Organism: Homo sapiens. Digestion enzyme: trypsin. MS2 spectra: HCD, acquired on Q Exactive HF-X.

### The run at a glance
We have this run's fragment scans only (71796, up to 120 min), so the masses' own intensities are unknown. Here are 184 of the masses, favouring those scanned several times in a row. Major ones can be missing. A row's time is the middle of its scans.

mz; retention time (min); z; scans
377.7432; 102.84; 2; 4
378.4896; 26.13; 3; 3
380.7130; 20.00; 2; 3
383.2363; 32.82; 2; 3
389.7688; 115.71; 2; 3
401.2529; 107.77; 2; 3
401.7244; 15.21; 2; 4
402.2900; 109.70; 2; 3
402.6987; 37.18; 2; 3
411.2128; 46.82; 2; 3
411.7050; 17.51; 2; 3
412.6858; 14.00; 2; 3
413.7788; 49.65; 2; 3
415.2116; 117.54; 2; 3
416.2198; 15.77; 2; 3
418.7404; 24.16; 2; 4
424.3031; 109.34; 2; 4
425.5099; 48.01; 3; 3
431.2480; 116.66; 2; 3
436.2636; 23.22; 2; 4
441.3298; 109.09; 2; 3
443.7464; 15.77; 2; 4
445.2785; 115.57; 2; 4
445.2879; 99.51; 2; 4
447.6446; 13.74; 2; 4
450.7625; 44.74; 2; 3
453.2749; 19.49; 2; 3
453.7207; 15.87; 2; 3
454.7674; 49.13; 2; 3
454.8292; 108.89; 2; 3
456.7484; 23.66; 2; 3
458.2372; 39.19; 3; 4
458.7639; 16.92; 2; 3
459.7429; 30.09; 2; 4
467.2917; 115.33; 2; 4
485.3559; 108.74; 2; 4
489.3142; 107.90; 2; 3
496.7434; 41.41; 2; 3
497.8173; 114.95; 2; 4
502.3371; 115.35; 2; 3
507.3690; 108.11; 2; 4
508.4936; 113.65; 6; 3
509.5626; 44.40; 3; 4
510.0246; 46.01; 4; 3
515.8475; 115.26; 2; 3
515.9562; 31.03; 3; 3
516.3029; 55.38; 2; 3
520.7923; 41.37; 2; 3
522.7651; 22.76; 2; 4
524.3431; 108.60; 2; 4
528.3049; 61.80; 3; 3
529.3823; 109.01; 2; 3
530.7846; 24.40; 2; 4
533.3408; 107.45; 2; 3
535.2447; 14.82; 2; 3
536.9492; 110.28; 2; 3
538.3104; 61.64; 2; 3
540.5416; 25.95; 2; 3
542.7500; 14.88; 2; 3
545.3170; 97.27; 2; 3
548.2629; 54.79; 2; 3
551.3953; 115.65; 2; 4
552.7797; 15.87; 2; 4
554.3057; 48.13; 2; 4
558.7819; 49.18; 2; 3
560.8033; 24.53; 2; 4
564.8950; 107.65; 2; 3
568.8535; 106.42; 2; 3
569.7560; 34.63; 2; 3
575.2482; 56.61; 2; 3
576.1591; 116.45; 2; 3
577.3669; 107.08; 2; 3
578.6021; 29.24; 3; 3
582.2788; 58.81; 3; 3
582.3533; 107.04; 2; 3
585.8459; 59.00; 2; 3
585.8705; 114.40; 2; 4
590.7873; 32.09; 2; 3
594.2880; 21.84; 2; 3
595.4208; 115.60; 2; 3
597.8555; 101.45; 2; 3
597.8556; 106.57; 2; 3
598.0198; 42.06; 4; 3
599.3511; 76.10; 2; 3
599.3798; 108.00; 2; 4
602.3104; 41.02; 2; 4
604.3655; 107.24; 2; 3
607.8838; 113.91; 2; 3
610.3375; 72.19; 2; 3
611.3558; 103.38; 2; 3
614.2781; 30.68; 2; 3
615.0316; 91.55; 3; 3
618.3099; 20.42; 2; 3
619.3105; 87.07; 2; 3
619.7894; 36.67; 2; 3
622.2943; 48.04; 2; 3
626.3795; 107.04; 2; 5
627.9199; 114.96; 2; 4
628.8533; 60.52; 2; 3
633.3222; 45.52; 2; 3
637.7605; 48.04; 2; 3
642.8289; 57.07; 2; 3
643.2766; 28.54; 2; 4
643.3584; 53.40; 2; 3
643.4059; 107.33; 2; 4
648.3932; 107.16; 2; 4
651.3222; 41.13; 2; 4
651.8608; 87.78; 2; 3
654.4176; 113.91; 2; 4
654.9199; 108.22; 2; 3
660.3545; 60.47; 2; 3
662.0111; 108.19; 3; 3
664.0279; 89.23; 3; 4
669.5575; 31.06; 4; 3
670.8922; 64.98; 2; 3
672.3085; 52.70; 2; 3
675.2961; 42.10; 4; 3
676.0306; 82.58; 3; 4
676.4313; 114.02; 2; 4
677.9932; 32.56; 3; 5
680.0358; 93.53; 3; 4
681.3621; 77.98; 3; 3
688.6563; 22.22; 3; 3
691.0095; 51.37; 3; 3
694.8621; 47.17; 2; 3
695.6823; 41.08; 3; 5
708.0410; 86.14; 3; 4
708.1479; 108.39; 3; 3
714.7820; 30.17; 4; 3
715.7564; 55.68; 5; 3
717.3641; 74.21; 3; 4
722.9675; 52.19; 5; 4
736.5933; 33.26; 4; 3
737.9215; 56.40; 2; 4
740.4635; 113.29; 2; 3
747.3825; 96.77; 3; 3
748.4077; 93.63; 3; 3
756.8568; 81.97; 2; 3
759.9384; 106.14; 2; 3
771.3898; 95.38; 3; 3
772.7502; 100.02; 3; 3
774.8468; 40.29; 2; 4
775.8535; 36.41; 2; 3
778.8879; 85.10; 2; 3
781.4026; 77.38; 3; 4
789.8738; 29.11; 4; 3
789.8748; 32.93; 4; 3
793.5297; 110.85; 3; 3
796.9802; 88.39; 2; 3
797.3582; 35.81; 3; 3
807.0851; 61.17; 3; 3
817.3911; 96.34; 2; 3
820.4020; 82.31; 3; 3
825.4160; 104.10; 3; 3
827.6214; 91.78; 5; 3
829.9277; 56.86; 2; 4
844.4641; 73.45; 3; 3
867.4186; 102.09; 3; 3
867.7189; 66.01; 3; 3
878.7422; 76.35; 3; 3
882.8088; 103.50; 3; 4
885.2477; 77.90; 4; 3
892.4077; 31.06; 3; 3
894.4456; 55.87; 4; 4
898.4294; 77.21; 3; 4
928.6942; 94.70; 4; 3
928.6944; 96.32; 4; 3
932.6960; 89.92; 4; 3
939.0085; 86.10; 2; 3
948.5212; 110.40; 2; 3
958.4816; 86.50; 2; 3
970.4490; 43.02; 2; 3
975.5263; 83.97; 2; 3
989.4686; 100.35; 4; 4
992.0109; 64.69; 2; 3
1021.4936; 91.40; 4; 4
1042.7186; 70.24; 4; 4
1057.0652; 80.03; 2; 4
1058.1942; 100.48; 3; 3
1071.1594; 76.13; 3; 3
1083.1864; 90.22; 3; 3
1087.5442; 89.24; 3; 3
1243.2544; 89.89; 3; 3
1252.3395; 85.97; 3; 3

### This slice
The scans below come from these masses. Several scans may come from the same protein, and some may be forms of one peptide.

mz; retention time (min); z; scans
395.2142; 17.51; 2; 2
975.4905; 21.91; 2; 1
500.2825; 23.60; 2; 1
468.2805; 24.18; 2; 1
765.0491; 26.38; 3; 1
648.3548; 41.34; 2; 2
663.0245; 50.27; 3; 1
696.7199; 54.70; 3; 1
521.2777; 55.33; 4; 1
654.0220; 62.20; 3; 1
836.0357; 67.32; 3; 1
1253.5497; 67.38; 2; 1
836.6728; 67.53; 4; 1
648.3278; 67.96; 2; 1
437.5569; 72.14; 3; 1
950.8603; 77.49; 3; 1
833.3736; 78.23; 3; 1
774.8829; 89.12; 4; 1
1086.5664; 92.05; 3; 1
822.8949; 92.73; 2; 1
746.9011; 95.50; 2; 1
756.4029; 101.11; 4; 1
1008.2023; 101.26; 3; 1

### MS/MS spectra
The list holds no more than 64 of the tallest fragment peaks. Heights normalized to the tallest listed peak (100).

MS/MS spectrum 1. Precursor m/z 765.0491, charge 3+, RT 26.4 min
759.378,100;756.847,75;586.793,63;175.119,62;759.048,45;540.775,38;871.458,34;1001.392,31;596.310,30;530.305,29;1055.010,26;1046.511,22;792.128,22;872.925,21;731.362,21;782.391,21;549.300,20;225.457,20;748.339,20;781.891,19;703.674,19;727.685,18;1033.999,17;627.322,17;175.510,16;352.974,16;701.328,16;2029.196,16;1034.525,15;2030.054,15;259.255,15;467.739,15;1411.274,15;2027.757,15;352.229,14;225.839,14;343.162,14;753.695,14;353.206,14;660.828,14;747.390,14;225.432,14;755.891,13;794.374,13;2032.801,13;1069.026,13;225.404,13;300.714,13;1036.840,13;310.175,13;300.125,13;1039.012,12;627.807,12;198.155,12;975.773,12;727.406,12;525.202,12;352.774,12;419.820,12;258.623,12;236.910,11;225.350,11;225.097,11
Shortlist: unassigned

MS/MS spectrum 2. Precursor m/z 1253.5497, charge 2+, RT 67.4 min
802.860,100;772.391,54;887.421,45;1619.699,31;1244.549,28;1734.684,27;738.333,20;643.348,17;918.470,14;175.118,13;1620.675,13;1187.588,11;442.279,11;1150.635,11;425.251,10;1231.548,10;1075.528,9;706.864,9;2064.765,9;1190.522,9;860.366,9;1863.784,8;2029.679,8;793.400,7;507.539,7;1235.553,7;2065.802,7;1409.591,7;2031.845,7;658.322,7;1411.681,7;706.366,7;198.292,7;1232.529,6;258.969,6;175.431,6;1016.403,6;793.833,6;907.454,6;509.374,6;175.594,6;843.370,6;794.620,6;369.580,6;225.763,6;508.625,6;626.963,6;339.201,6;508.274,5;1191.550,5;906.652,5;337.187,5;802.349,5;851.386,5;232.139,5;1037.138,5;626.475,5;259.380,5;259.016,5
Shortlist:
1. [-17.0265]-QFSIQAEDERESTDDESNPLGR 0.99
Peak assignments:
175.118 → y1+
232.139 → y2+
425.251 → y4-NH3+
442.279 → y4+
643.348 → y6+
658.322 → b6+
738.333 → y13++
772.391 → y7+
802.860 → y14++
851.386 → y15-H2O++
860.366 → y15++
887.421 → y8+
1190.522 → y11+
1244.549 → parent-H2O++
1619.699 → b14+
1734.684 → b15+
1863.784 → b16+

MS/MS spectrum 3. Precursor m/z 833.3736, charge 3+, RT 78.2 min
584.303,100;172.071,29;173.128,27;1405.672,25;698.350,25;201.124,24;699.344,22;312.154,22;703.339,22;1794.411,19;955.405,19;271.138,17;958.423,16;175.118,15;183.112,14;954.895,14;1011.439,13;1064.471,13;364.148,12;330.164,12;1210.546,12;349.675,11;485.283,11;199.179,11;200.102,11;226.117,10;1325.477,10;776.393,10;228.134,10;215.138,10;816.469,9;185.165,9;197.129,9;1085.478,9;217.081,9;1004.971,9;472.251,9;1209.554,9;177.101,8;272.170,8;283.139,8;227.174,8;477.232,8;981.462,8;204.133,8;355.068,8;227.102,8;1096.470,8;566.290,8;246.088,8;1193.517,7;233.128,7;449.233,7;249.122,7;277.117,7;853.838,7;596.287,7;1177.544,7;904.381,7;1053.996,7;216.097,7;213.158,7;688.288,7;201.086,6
Shortlist:
1. LSEFLTTSCCT[-18.0106]H[+15.9949]LSFMDPGPEGK 0.10
2. LSEFLTTSCCTHLSFM[+15.9949]D[-18.0106]PGPEGK 0.05
3. LSEFLTTS[-18.0106]CCTHLSFM[+15.9949]DPGPEGK 0.05
4. LSEFLTTSCCTHLS[-18.0106]FM[+15.9949]DPGPEGK 0.05
5. something unlisted 0.75
The site of the modification is ambiguous.
Peak assignments (top candidate):
173.128 → a2+
183.112 → b2-H2O+
201.124 → b2+
204.133 → y2+
312.154 → b3-H2O+
330.164 → b3+
364.148 → internal-SEF
477.232 → b4+
566.290 → y6-H2O+
584.303 → y6+
699.344 → y7+
853.838 → y16++
904.381 → y17++
954.895 → y18++
955.405 → y18++ isotope
1011.439 → y19++
1064.471 → y10+
1085.478 → b10+
1177.544 → y11+

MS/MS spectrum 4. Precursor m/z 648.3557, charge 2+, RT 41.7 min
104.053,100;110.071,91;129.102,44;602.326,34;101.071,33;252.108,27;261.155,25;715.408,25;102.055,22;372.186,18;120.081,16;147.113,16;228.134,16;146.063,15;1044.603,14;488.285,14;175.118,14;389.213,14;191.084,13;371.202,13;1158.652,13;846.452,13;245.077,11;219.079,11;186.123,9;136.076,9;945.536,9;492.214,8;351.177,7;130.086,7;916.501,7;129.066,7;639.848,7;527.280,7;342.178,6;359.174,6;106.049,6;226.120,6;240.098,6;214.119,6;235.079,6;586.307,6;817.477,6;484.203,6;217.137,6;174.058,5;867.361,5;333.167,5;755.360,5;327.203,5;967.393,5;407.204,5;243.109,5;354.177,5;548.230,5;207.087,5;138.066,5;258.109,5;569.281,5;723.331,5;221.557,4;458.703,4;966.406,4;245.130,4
Shortlist:
1. HNVQTLDIISR 0.99
Peak assignments:
101.071 → imm Q
110.071 → imm H
175.118 → y1+
252.108 → b2+
333.167 → b3-H2O+
342.178 → internal-NVQ
351.177 → b3+
639.848 → parent-NH3++
817.477 → y7+
945.536 → y8+
1044.603 → y9+
1158.652 → y10+
Probable co-eluting peptide: MSM[+15.9949]KEVDEQMLNVQNK/3 at m/z 647.30, with y1+ 147.113, b2+ 219.079, y2+ 261.155, y3+ 389.213, y4+ 488.285, y5+ 602.326, y6+ 715.408, y7+ 846.452

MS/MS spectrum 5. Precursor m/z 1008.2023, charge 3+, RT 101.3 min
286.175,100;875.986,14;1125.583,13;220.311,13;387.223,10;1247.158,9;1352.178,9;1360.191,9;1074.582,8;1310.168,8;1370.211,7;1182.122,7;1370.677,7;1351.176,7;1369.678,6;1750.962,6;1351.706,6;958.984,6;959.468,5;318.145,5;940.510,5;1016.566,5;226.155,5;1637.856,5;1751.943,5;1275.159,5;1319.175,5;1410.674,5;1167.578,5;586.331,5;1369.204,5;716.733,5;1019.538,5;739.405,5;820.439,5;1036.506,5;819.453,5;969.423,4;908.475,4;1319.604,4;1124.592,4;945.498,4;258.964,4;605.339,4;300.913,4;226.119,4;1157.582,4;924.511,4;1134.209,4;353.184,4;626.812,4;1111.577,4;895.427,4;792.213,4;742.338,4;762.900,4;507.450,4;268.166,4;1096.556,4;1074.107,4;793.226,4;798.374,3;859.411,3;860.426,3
Shortlist:
1. DSVPKEHILPSLAHLLPALDCLEGSTPGL 0.90
Peak assignments:
286.175 → y3+
387.223 → y4+
762.900 → b14++
819.453 → b15++
875.986 → b16++
924.511 → b17++
1016.566 → b19++
1019.538 → b9+
1074.107 → b20++
1125.583 → b21++
1182.122 → b22++
1275.159 → b24++
1310.168 → b25-NH3++
1360.191 → b26-H2O++
1369.204 → b26++
1637.856 → b15+
1750.962 → b16+

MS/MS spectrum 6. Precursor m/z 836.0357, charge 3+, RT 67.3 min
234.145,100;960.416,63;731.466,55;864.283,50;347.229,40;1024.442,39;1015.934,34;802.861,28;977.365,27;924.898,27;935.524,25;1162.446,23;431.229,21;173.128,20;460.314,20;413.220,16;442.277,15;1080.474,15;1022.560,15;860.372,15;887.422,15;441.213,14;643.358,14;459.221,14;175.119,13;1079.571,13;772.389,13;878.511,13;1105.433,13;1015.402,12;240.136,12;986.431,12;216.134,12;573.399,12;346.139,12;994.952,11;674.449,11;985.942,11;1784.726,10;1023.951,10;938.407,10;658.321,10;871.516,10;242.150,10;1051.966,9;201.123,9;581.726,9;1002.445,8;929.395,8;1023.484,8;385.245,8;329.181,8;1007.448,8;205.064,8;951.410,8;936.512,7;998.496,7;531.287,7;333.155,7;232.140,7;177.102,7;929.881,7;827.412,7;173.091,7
The same neutral mass as scan 2, in a different charge state and at about the same time. Shared peaks include scan 2's y1+, y2+, y4+, y6+, y7+, y8+, y14++ and y15++.
Shortlist:
1. [-17.0265]-QFSIQAEDERESTDDESNPLGR 0.99
Peak assignments:
175.119 → y1+
232.140 → y2+
346.139 → b3+
431.229 → a4+
441.213 → b4-H2O+
442.277 → y4+
459.221 → b4+
643.358 → y6+
658.321 → b6+
772.389 → y7+
802.861 → y14++
860.372 → y15++
887.422 → y8+
924.898 → y16++
951.410 → y17-H2O++
960.416 → y17++
1002.445 → y9+
1015.934 → y18-NH3++
1024.442 → y18++
Probable co-eluting peptide: KEAESCDCLQGFQLTHSLGGGTGSGM[+15.9949]GTLLISK/4 at m/z 836.15, with y2+ 234.145, b3+ 329.181, y3+ 347.229, y4+ 460.314, y5+ 573.399, y6+ 674.449, y7+ 731.466, y9+ 935.524, y10+ 1022.560, y11+ 1079.571

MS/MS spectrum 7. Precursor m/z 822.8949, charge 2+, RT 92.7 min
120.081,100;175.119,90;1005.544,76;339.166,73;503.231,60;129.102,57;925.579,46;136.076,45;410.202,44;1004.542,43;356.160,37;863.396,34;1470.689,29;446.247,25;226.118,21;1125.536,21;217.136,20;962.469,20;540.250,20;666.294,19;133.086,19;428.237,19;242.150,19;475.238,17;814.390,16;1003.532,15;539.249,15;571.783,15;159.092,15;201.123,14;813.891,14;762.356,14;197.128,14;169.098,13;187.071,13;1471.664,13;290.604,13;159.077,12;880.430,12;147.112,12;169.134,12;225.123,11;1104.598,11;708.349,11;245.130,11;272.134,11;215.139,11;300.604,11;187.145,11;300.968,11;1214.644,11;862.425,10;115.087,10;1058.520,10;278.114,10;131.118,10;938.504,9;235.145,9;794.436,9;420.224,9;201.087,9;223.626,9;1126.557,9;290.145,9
Shortlist:
1. [-17.0265]-QMLFYVTAFDRDR 0.99
Peak assignments:
120.081 → imm F
136.076 → imm Y
175.119 → y1+
201.123 → internal-VT
217.136 → internal-ML-CO
245.130 → internal-ML
272.134 → y2-H2O+
290.145 → y2+
356.160 → b3+
428.237 → y3-H2O+
446.247 → y3+
475.238 → a4+
503.231 → b4+
571.783 → y9++
666.294 → b5+
708.349 → y5+
762.356 → y6-NH3+
813.891 → parent-H2O++
814.390 → parent-NH3++
862.425 → y7-H2O+
863.396 → y7-NH3+
880.430 → y7+
962.469 → y8-NH3+
1125.536 → y9-NH3+
1470.689 → b12+

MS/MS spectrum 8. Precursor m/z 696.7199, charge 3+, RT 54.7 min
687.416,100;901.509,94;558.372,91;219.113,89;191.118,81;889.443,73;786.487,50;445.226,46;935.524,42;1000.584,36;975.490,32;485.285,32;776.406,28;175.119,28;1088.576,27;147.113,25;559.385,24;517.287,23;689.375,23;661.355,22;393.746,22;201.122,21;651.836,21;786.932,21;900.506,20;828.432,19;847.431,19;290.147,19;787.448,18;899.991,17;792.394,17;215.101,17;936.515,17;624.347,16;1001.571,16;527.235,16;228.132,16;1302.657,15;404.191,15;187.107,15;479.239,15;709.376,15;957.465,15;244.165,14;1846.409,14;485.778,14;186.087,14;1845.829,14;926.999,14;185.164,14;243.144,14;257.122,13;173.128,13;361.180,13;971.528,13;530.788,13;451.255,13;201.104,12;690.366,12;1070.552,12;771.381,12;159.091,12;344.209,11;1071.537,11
Shortlist:
1. FAANINKESIVDVEGVVRK 0.99
Peak assignments:
147.113 → y1+
173.128 → internal-SI-CO
186.087 → internal-AN
187.107 → internal-VD-CO
191.118 → a2+
201.104 → b2-H2O+
201.122 → internal-SI
215.101 → internal-VD
219.113 → b2+
228.132 → internal-NI
243.144 → internal-NK
257.122 → internal-AAN
290.147 → b3+
344.209 → y6++
393.746 → y7++
404.191 → b4+
451.255 → y8++
479.239 → b9-H2O++
517.287 → b5+
558.372 → y5+
651.836 → b12++
687.416 → y6+
786.487 → y7+
899.991 → y16++
901.509 → y8+
926.999 → y17-NH3++
935.524 → y17++
957.465 → b9-H2O+
971.528 → b18++
975.490 → b9+
1000.584 → y9+
1070.552 → b10-H2O+
1071.537 → b10-NH3+
1088.576 → b10+
1302.657 → b12+

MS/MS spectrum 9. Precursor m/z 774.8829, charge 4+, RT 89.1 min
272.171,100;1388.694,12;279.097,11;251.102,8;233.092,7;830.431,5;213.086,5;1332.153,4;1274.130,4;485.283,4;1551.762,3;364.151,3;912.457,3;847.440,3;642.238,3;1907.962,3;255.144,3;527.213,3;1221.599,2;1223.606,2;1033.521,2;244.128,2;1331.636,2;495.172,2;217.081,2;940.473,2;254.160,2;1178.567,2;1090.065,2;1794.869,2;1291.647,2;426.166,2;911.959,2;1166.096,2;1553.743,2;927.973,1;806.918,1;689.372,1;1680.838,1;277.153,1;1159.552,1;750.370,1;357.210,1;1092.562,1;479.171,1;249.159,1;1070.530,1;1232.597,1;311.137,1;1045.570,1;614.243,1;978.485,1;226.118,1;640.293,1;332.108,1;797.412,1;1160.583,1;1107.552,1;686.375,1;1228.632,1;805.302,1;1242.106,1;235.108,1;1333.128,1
Shortlist:
1. YDTDFYILDKYPLAVRPFYTMPDPR 0.90
Peak assignments:
213.086 → internal-PD
217.081 → internal-DT
244.128 → internal-DK
249.159 → internal-YI-CO
251.102 → a2+
254.160 → y2-H2O+
255.144 → y2-NH3+
272.171 → y2+
277.153 → internal-YI
279.097 → b2+
311.137 → internal-FY
332.108 → internal-DTD
357.210 → internal-LDK
364.151 → internal-TDF
426.166 → internal-DFY
495.172 → b4+
527.213 → internal-TDFY
614.243 → a5+
642.238 → b5+
805.302 → b6+
830.431 → y14++
911.959 → y15++
912.457 → y15++ isotope
978.485 → y24+++
1033.521 → y17++
1090.065 → y18++
1232.597 → b20-H2O++

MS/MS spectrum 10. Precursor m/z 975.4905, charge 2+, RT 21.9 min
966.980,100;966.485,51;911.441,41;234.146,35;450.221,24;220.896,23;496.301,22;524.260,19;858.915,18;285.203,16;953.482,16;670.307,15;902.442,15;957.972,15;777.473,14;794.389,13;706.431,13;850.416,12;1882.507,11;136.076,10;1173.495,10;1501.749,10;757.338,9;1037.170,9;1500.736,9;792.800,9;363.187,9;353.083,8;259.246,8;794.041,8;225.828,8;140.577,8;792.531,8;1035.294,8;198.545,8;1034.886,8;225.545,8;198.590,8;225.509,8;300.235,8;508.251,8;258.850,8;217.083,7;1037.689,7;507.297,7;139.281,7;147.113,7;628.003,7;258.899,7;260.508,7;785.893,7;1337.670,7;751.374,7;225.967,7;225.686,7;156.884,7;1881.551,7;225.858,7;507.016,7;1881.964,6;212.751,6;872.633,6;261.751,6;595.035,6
Shortlist:
1. RKPNPLANSNTSGYSESK 0.99
Peak assignments:
136.076 → imm Y
147.113 → y1+
217.083 → internal-SE
234.146 → y2+
285.203 → b2+
363.187 → y3+
450.221 → y4+
496.301 → b4+
670.307 → y6+
706.431 → b6+
757.338 → y7+
777.473 → b7+
785.893 → b15-NH3++
794.389 → b15++
850.416 → b16-NH3++
858.915 → b16++
902.442 → b17++
966.485 → parent-H2O++
966.980 → parent-NH3++
1173.495 → y11+
1337.670 → b13+
1500.736 → b14+
1501.749 → b14+ isotope

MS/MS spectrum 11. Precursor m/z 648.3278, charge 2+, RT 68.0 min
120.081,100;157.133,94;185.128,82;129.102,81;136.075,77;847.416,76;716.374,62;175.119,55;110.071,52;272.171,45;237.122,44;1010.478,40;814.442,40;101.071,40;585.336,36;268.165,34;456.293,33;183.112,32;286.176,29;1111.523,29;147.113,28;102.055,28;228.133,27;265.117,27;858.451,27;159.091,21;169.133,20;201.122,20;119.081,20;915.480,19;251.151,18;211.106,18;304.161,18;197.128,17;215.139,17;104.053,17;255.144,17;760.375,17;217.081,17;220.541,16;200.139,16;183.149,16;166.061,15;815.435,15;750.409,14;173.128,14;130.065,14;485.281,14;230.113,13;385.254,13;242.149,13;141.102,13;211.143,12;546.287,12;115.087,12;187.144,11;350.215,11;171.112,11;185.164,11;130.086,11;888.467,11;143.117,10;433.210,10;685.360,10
Shortlist:
1. ALTYMMEALPR 0.99
Peak assignments:
102.055 → imm E
104.053 → imm M
136.075 → imm Y
157.133 → a2+
175.119 → y1+
183.149 → internal-LP-CO
185.128 → b2+
187.144 → internal-LT-CO
197.128 → internal-LT-H2O
211.143 → internal-LP
215.139 → internal-LT
237.122 → internal-TY-CO
255.144 → y2-NH3+
265.117 → internal-TY
268.165 → b3-H2O+
272.171 → y2+
286.176 → b3+
385.254 → y3+
456.293 → y4+
585.336 → y5+
716.374 → y6+
847.416 → y7+
1010.478 → y8+
1111.523 → y9+

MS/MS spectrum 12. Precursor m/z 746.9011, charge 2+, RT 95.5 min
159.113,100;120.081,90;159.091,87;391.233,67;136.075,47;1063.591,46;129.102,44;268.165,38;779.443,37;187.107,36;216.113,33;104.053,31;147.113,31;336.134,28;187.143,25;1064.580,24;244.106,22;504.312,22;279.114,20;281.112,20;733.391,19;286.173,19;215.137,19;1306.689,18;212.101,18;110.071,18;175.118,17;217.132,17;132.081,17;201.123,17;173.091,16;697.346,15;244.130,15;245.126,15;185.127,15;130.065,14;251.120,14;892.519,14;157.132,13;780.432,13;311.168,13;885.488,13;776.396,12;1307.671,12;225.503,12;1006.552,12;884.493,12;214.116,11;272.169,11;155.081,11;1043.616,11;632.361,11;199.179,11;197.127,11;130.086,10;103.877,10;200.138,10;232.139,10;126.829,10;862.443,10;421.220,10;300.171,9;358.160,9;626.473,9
Shortlist:
1. SVGWGNIFQLPFK 0.99
Peak assignments:
120.081 → imm F
129.102 → y1-H2O+
130.086 → y1-NH3+
147.113 → y1+
159.091 → imm W
159.113 → a2+
187.107 → b2+
216.113 → internal-GW-CO
217.132 → internal-PF-CO
244.106 → internal-GW
244.130 → b3+
245.126 → internal-PF
391.233 → y3+
504.312 → y4+
779.443 → y6+
892.519 → y7+
1063.591 → y9+
1306.689 → y11+

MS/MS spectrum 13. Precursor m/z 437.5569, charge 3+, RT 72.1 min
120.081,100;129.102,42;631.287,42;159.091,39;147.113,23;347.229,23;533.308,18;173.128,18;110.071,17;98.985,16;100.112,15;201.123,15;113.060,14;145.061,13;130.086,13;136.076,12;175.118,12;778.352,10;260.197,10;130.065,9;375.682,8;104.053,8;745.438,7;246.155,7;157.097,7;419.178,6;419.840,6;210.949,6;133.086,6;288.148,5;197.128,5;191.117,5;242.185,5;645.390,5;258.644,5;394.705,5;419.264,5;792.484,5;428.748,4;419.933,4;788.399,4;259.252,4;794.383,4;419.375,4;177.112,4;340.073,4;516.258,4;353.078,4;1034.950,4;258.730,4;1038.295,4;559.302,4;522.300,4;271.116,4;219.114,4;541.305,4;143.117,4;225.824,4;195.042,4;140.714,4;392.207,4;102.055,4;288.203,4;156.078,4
Shortlist:
1. MRLDDFWSLK 0.99
Peak assignments:
104.053 → imm M
120.081 → imm F
129.102 → y1-H2O+
130.086 → y1-NH3+
147.113 → y1+
159.091 → imm W
201.123 → b3++
242.185 → y2-H2O+
258.644 → y4-NH3++
260.197 → y2+
288.148 → b2+
347.229 → y3+
516.258 → b4+
533.308 → y4+
631.287 → b5+
778.352 → b6+

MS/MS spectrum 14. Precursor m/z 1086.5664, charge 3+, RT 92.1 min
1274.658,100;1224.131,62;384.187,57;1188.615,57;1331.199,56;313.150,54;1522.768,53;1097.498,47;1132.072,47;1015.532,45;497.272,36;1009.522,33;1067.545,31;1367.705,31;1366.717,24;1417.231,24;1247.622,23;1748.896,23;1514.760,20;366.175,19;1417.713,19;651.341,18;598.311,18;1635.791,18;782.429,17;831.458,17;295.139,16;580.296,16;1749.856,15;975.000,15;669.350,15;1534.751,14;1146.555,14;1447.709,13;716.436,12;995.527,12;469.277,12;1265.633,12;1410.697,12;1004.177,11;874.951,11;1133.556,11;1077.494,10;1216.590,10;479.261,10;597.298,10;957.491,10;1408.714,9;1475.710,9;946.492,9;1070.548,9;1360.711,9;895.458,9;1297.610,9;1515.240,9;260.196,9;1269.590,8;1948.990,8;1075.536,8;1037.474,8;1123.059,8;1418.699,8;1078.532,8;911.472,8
Shortlist:
1. NVPNTALTALENASILTSSLTAEDDRGGSVIK 0.99
Peak assignments:
260.196 → y2+
295.139 → internal-PNT-H2O
313.150 → internal-PNT
384.187 → internal-PNTA
497.272 → internal-PNTAL
597.298 → b6+
716.436 → y7+
831.458 → y8+
874.951 → y17++
946.492 → y9+
975.000 → y19++
1015.532 → y30+++
1067.545 → y21++
1075.536 → y10+
1123.059 → y22-H2O++
1132.072 → y22++
1146.555 → y11+
1188.615 → y23++
1224.131 → y24++
1247.622 → y12+
1265.633 → y25-H2O++
1274.658 → y25++
1331.199 → y26++
1360.711 → y13+
1366.717 → y27++
1408.714 → y28-NH3++
1417.231 → y28++
1522.768 → y30++
1534.751 → y15+
1635.791 → y16+
1748.896 → y17+
1948.990 → y19+

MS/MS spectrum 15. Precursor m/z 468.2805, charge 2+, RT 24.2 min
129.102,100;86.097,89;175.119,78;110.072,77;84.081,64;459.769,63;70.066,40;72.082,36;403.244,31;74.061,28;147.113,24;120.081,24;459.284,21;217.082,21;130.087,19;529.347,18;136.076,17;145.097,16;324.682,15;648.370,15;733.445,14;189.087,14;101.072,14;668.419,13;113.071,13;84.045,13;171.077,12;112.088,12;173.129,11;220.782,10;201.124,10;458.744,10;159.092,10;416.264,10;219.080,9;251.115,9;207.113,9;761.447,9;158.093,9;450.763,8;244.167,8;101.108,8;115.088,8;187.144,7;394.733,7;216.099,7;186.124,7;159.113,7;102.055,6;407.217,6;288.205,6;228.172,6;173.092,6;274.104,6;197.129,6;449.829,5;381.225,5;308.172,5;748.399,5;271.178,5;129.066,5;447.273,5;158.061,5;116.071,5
Shortlist:
1. [+42.0106]-AHRLQIR 0.99
Peak assignments:
84.045 → imm Q-NH3
86.097 → imm L/I
101.072 → imm Q
110.072 → imm H
112.088 → imm R-NH3
158.093 → y1-NH3+
175.119 → y1+
251.115 → b2+
271.178 → y2-NH3+
288.205 → y2+
324.682 → b5++
381.225 → b6++
403.244 → y6-NH3++
407.217 → b3+
416.264 → y3+
459.284 → parent-H2O++
459.769 → parent-NH3++
529.347 → y4+
648.370 → b5+
668.419 → y5-NH3+
761.447 → b6+

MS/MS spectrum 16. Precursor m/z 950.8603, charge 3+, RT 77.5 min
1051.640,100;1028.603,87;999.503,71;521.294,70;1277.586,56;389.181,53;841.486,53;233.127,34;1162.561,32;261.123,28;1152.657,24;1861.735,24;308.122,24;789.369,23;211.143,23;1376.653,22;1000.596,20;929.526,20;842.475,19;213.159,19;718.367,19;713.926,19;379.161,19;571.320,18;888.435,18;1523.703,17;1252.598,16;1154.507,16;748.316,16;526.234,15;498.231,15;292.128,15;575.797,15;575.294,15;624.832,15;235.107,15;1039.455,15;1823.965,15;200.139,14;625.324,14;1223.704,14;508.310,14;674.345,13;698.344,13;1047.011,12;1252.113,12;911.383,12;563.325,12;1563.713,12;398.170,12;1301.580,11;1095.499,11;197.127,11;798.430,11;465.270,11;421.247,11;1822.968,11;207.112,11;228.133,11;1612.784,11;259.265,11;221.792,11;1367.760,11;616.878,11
Shortlist:
1. RGHAVPPTLVPLMNGSATPLPTALGLGGR 0.90
Peak assignments:
228.133 → internal-GLG
421.247 → y9++
465.270 → b9++
508.310 → internal-PPTLV
521.294 → b5+
563.325 → b11++
798.430 → b8-H2O+
841.486 → y9+
929.526 → b9+
1000.596 → a10+
1028.603 → b10+
1051.640 → y11+
1152.657 → y12+
1223.704 → y13+
1367.760 → y15+
1822.968 → y19+
1823.965 → y19+ isotope

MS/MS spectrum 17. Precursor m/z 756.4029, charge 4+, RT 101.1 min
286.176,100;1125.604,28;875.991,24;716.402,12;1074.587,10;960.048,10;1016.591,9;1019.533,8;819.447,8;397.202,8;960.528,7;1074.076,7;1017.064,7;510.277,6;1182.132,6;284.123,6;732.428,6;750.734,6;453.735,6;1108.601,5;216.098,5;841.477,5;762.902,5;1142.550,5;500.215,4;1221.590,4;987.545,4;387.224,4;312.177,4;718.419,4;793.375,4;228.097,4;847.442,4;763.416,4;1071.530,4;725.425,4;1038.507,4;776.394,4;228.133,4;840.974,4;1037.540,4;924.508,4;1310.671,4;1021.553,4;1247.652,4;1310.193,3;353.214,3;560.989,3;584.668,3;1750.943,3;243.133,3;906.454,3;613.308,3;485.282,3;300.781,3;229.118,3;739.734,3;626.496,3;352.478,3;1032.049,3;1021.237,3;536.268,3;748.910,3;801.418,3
Same neutral mass as scan 5, in a different charge state and at about the same time. Recurring here: that scan's b15++, b16+, b16++, b17++, b21++, b22++, y3+ and y4+.
Shortlist:
1. DSVPKEHILPSLAHLLPALDCLEGSTPGL 0.99
Peak assignments:
229.118 → internal-LD
243.133 → internal-LE
284.123 → b3-H2O+
286.176 → y3+
387.224 → y4+
397.202 → b7++
453.735 → b8++
500.215 → internal-PALDC
510.277 → b9++
716.402 → b20+++
718.419 → internal-PKEHIL
750.734 → b21+++
762.902 → b14++
793.375 → b7+
819.447 → b15++
875.991 → b16++
906.454 → b8+
924.508 → b17++
960.048 → b18++
1016.591 → b19++
1019.533 → b9+
1074.076 → b20++
1074.587 → b20++ isotope
1125.604 → b21++
1182.132 → b22++
1310.193 → b25-NH3++
1750.943 → b16+

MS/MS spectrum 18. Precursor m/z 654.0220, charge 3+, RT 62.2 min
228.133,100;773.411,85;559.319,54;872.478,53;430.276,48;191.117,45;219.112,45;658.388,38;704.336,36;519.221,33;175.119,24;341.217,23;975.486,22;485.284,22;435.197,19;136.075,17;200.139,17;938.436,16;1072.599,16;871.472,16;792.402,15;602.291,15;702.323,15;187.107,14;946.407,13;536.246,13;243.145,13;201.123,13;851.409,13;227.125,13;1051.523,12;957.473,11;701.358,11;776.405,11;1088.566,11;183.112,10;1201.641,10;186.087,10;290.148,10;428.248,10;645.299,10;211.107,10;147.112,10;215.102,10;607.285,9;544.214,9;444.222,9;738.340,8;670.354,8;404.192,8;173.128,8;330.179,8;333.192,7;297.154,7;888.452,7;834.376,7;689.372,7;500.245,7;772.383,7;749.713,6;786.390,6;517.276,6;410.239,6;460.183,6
Relative to scan 8, this peptide measures about 128.09 Da lighter. The peaks in common include scan 8's b2+, b3+, b4+, b5+, b9+ and b10+. Moved by the same mass: scan 8's y5+ to 430.276 (y4+ here), y6+ to 559.319 (y5+ here), y7+ to 658.388 (y6+ here), y8+ to 773.411 (y7+ here), y9+ to 872.478 (y8+ here).
Shortlist:
1. FAANINKESIVDVEGVVR 0.99
Peak assignments:
173.128 → internal-SI-CO
175.119 → y1+
183.112 → internal-SI-H2O
186.087 → internal-AN
187.107 → internal-VD-CO
191.117 → a2+
200.139 → internal-NI-CO
201.123 → internal-SI
215.102 → internal-VD
219.112 → b2+
228.133 → internal-NI
243.145 → internal-NK
290.148 → b3+
404.192 → b4+
430.276 → y4+
500.245 → b5-NH3+
517.276 → b5+
559.319 → y5+
658.388 → y6+
773.411 → y7+
871.472 → y16++
872.478 → y8+
888.452 → b8+
957.473 → b9-H2O+
975.486 → b9+
1072.599 → y10+
1088.566 → b10+
1201.641 → y11+

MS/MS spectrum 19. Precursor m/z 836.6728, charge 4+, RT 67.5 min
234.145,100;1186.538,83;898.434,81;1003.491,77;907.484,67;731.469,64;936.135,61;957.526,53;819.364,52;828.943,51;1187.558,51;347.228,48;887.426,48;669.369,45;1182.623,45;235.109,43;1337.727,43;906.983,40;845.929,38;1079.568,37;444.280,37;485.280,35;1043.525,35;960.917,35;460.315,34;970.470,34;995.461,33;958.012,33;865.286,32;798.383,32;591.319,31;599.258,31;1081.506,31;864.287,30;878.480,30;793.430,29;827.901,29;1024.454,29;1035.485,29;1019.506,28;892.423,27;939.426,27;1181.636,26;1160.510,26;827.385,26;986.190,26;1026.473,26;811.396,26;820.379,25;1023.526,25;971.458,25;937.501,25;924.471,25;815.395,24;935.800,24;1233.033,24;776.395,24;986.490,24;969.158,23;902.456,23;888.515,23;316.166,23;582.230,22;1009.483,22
Shortlist:
1. SEATWGRVPSDPFTGVAFTPHSQPLPHPSLK 0.90
Peak assignments:
347.228 → y3+
444.280 → y4+
669.369 → y12++
793.430 → y14++
828.943 → y15++
878.480 → y16++
887.426 → b8+
888.515 → y8+
906.983 → y17++
907.484 → y17++ isotope
957.526 → y18++
995.461 → b19-NH3++
1043.525 → b20-H2O++
1079.568 → y20++
1186.538 → b11+
1337.727 → y12+

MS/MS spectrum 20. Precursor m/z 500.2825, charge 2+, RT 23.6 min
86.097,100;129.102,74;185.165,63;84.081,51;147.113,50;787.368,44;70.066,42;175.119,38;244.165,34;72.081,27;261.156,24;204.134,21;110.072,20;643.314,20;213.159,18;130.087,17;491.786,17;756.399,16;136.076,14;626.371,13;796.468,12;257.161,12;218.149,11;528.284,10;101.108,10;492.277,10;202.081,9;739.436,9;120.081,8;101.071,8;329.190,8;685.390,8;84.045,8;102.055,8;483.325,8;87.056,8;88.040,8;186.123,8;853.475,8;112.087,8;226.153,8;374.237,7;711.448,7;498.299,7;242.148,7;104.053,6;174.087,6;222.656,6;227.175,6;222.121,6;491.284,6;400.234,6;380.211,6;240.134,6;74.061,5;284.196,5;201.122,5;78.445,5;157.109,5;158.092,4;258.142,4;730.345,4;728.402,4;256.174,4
Shortlist:
1. NSIGRDIPK 0.99
Peak assignments:
70.066 → imm P
84.081 → imm K-NH3
86.097 → imm L/I
87.056 → a1+
88.040 → imm D
101.108 → imm K
112.087 → imm R-NH3
129.102 → y1-H2O+
130.087 → y1-NH3+
147.113 → y1+
174.087 → a2+
202.081 → b2+
226.153 → y2-H2O+
240.134 → internal-SIG-H2O
244.165 → y2+
258.142 → internal-SIG
491.284 → parent-H2O++
528.284 → b5+
643.314 → b6+
685.390 → y6+
728.402 → a7+
756.399 → b7+
Probable co-eluting peptide: RVIEQLGGK/2 at m/z 500.30, with y2+ 204.134, b2+ 256.174, y3+ 261.156, y4+ 374.237, b4+ 498.299, b7+ 796.468

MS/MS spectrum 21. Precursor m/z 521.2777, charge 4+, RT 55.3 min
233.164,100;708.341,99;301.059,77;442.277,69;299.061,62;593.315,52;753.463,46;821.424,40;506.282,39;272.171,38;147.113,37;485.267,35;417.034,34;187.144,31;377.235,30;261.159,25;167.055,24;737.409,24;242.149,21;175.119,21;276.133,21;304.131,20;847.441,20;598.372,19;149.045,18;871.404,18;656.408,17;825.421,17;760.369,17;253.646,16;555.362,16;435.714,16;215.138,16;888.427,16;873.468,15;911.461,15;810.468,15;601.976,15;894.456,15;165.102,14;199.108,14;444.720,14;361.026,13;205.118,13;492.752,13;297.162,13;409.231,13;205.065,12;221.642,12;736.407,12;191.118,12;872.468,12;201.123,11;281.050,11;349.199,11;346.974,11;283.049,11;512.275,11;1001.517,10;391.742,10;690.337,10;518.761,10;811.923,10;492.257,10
Shortlist:
1. LFQASRPSFNLLDSPHPR 0.99
Peak assignments:
175.119 → y1+
205.118 → y3++
233.164 → a2+
253.646 → y4++
261.159 → b2+
272.171 → y2+
297.162 → y5++
409.231 → y3+
506.282 → y4+
593.315 → y5+
690.337 → y6-H2O+
708.341 → y6+
811.923 → y14++
821.424 → y7+
847.441 → y15++
911.461 → y16++
Probable co-eluting peptide: IQTKEPLPTLPLGR/3 at m/z 521.65, with b2+ 242.149, y4+ 442.277, y5+ 555.362, y6+ 656.408, y7+ 753.463, b7+ 810.468

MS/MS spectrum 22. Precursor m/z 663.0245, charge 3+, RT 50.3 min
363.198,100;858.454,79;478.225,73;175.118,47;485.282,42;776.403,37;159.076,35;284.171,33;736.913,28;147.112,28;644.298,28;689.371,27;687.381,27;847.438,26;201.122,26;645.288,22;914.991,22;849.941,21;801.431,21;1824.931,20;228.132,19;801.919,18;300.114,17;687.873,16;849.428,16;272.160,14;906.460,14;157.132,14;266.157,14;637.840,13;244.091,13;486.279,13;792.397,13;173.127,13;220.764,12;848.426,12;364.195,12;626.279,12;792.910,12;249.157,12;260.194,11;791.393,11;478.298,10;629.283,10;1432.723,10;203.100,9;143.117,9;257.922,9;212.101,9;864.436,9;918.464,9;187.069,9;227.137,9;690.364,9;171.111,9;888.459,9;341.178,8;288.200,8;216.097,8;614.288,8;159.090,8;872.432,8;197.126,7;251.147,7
Shortlist:
1. SAINEVVTREYTINIHK 0.99
Peak assignments:
147.112 → y1+
159.076 → b2+
272.160 → b3+
284.171 → y2+
637.840 → y10++
687.381 → y11++
736.913 → y12++
792.910 → y13-NH3++
801.431 → y13++
849.941 → y14-NH3++
858.454 → y14++
914.991 → y15++

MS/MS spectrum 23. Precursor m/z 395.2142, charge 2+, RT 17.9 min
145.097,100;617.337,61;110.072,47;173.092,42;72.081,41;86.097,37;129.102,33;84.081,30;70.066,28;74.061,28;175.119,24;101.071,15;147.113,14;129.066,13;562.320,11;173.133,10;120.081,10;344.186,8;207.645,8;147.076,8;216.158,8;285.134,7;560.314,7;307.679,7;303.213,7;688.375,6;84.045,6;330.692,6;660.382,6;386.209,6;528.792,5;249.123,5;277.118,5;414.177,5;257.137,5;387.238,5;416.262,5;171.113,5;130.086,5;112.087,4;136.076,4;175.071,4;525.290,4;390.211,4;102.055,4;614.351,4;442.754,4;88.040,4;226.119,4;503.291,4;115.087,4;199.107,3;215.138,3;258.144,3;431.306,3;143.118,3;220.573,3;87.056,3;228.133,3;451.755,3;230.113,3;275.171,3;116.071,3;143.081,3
Shortlist:
1. TAGGSGLAR 0.99
Peak assignments:
74.061 → a1+
86.097 → imm L/I
101.071 → internal-AG-CO
112.087 → imm R-NH3
129.066 → internal-AG
143.118 → internal-GL-CO
145.097 → a2+
171.113 → internal-GL
173.092 → b2+
175.119 → y1+
230.113 → b3+
258.144 → internal-SGL
386.209 → parent-H2O++
416.262 → y4+
503.291 → y5+
560.314 → y6+
617.337 → y7+
688.375 → y8+

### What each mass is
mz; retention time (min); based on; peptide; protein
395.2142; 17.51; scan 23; TAGGSGLAR; TRIP12
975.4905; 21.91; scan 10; RKPNPLANSNTSGYSESK; TRIP12
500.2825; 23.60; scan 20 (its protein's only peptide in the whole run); NSIGRDIPK; MRPL1 (rests on one peptide)
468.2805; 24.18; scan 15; [+42.0106]-AHRLQIR; HDHD3
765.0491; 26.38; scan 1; unassigned; -
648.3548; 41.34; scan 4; HNVQTLDIISR; PPAT
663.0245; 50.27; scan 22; SAINEVVTREYTINIHK; RPL31
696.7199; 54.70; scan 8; FAANINKESIVDVEGVVRK; DARS1
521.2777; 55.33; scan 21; LFQASRPSFNLLDSPHPR; PHKA1
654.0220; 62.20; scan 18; FAANINKESIVDVEGVVR; DARS1
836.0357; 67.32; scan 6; [-17.0265]-QFSIQAEDERESTDDESNPLGR; TRIP12
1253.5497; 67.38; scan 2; [-17.0265]-QFSIQAEDERESTDDESNPLGR; TRIP12
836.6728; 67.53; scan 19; SEATWGRVPSDPFTGVAFTPHSQPLPHPSLK; UBOX5
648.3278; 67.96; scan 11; ALTYMMEALPR; TRIP12
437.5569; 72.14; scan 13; MRLDDFWSLK; MKLN1
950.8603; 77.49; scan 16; RGHAVPPTLVPLMNGSATPLPTALGLGGR; IRF2BP2
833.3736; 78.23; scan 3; LSEFLTTSCCT[-18.0106]H[+15.9949]LSFMDPGPEGK (only a guess); PHKA1, if the peptide is right
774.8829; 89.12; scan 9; YDTDFYILDKYPLAVRPFYTMPDPR; DARS1
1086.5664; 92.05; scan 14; NVPNTALTALENASILTSSLTAEDDRGGSVIK; NEK3
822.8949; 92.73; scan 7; [-17.0265]-QMLFYVTAFDRDR; TRIP12
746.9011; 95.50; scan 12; SVGWGNIFQLPFK; UNC93B1
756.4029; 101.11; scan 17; DSVPKEHILPSLAHLLPALDCLEGSTPGL; HDHD3
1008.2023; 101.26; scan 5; DSVPKEHILPSLAHLLPALDCLEGSTPGL; HDHD3

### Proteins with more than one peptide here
- Scans 2, 6, 7, 10, 11 and 23: 5 peptides of E3 ubiquitin-protein ligase TRIP12 (TRIP12, Q14669). These scans cover residues 504-514, 798-815, 1067-1075, 1365-1386 and 1548-1560 of its 1992 residues.
- Scans 5, 15 and 17: 2 peptides of Haloacid dehalogenase-like hydrolase domain-containing protein 3 (HDHD3, Q9BSH5). These scans cover residues 2-8 and 223-251 of its 251 residues.
- Scans 8, 9 and 18: 3 peptides of Aspartate--tRNA ligase, cytoplasmic (DARS1, P14868). These scans cover residues 104-122 and 384-408 of its 501 residues.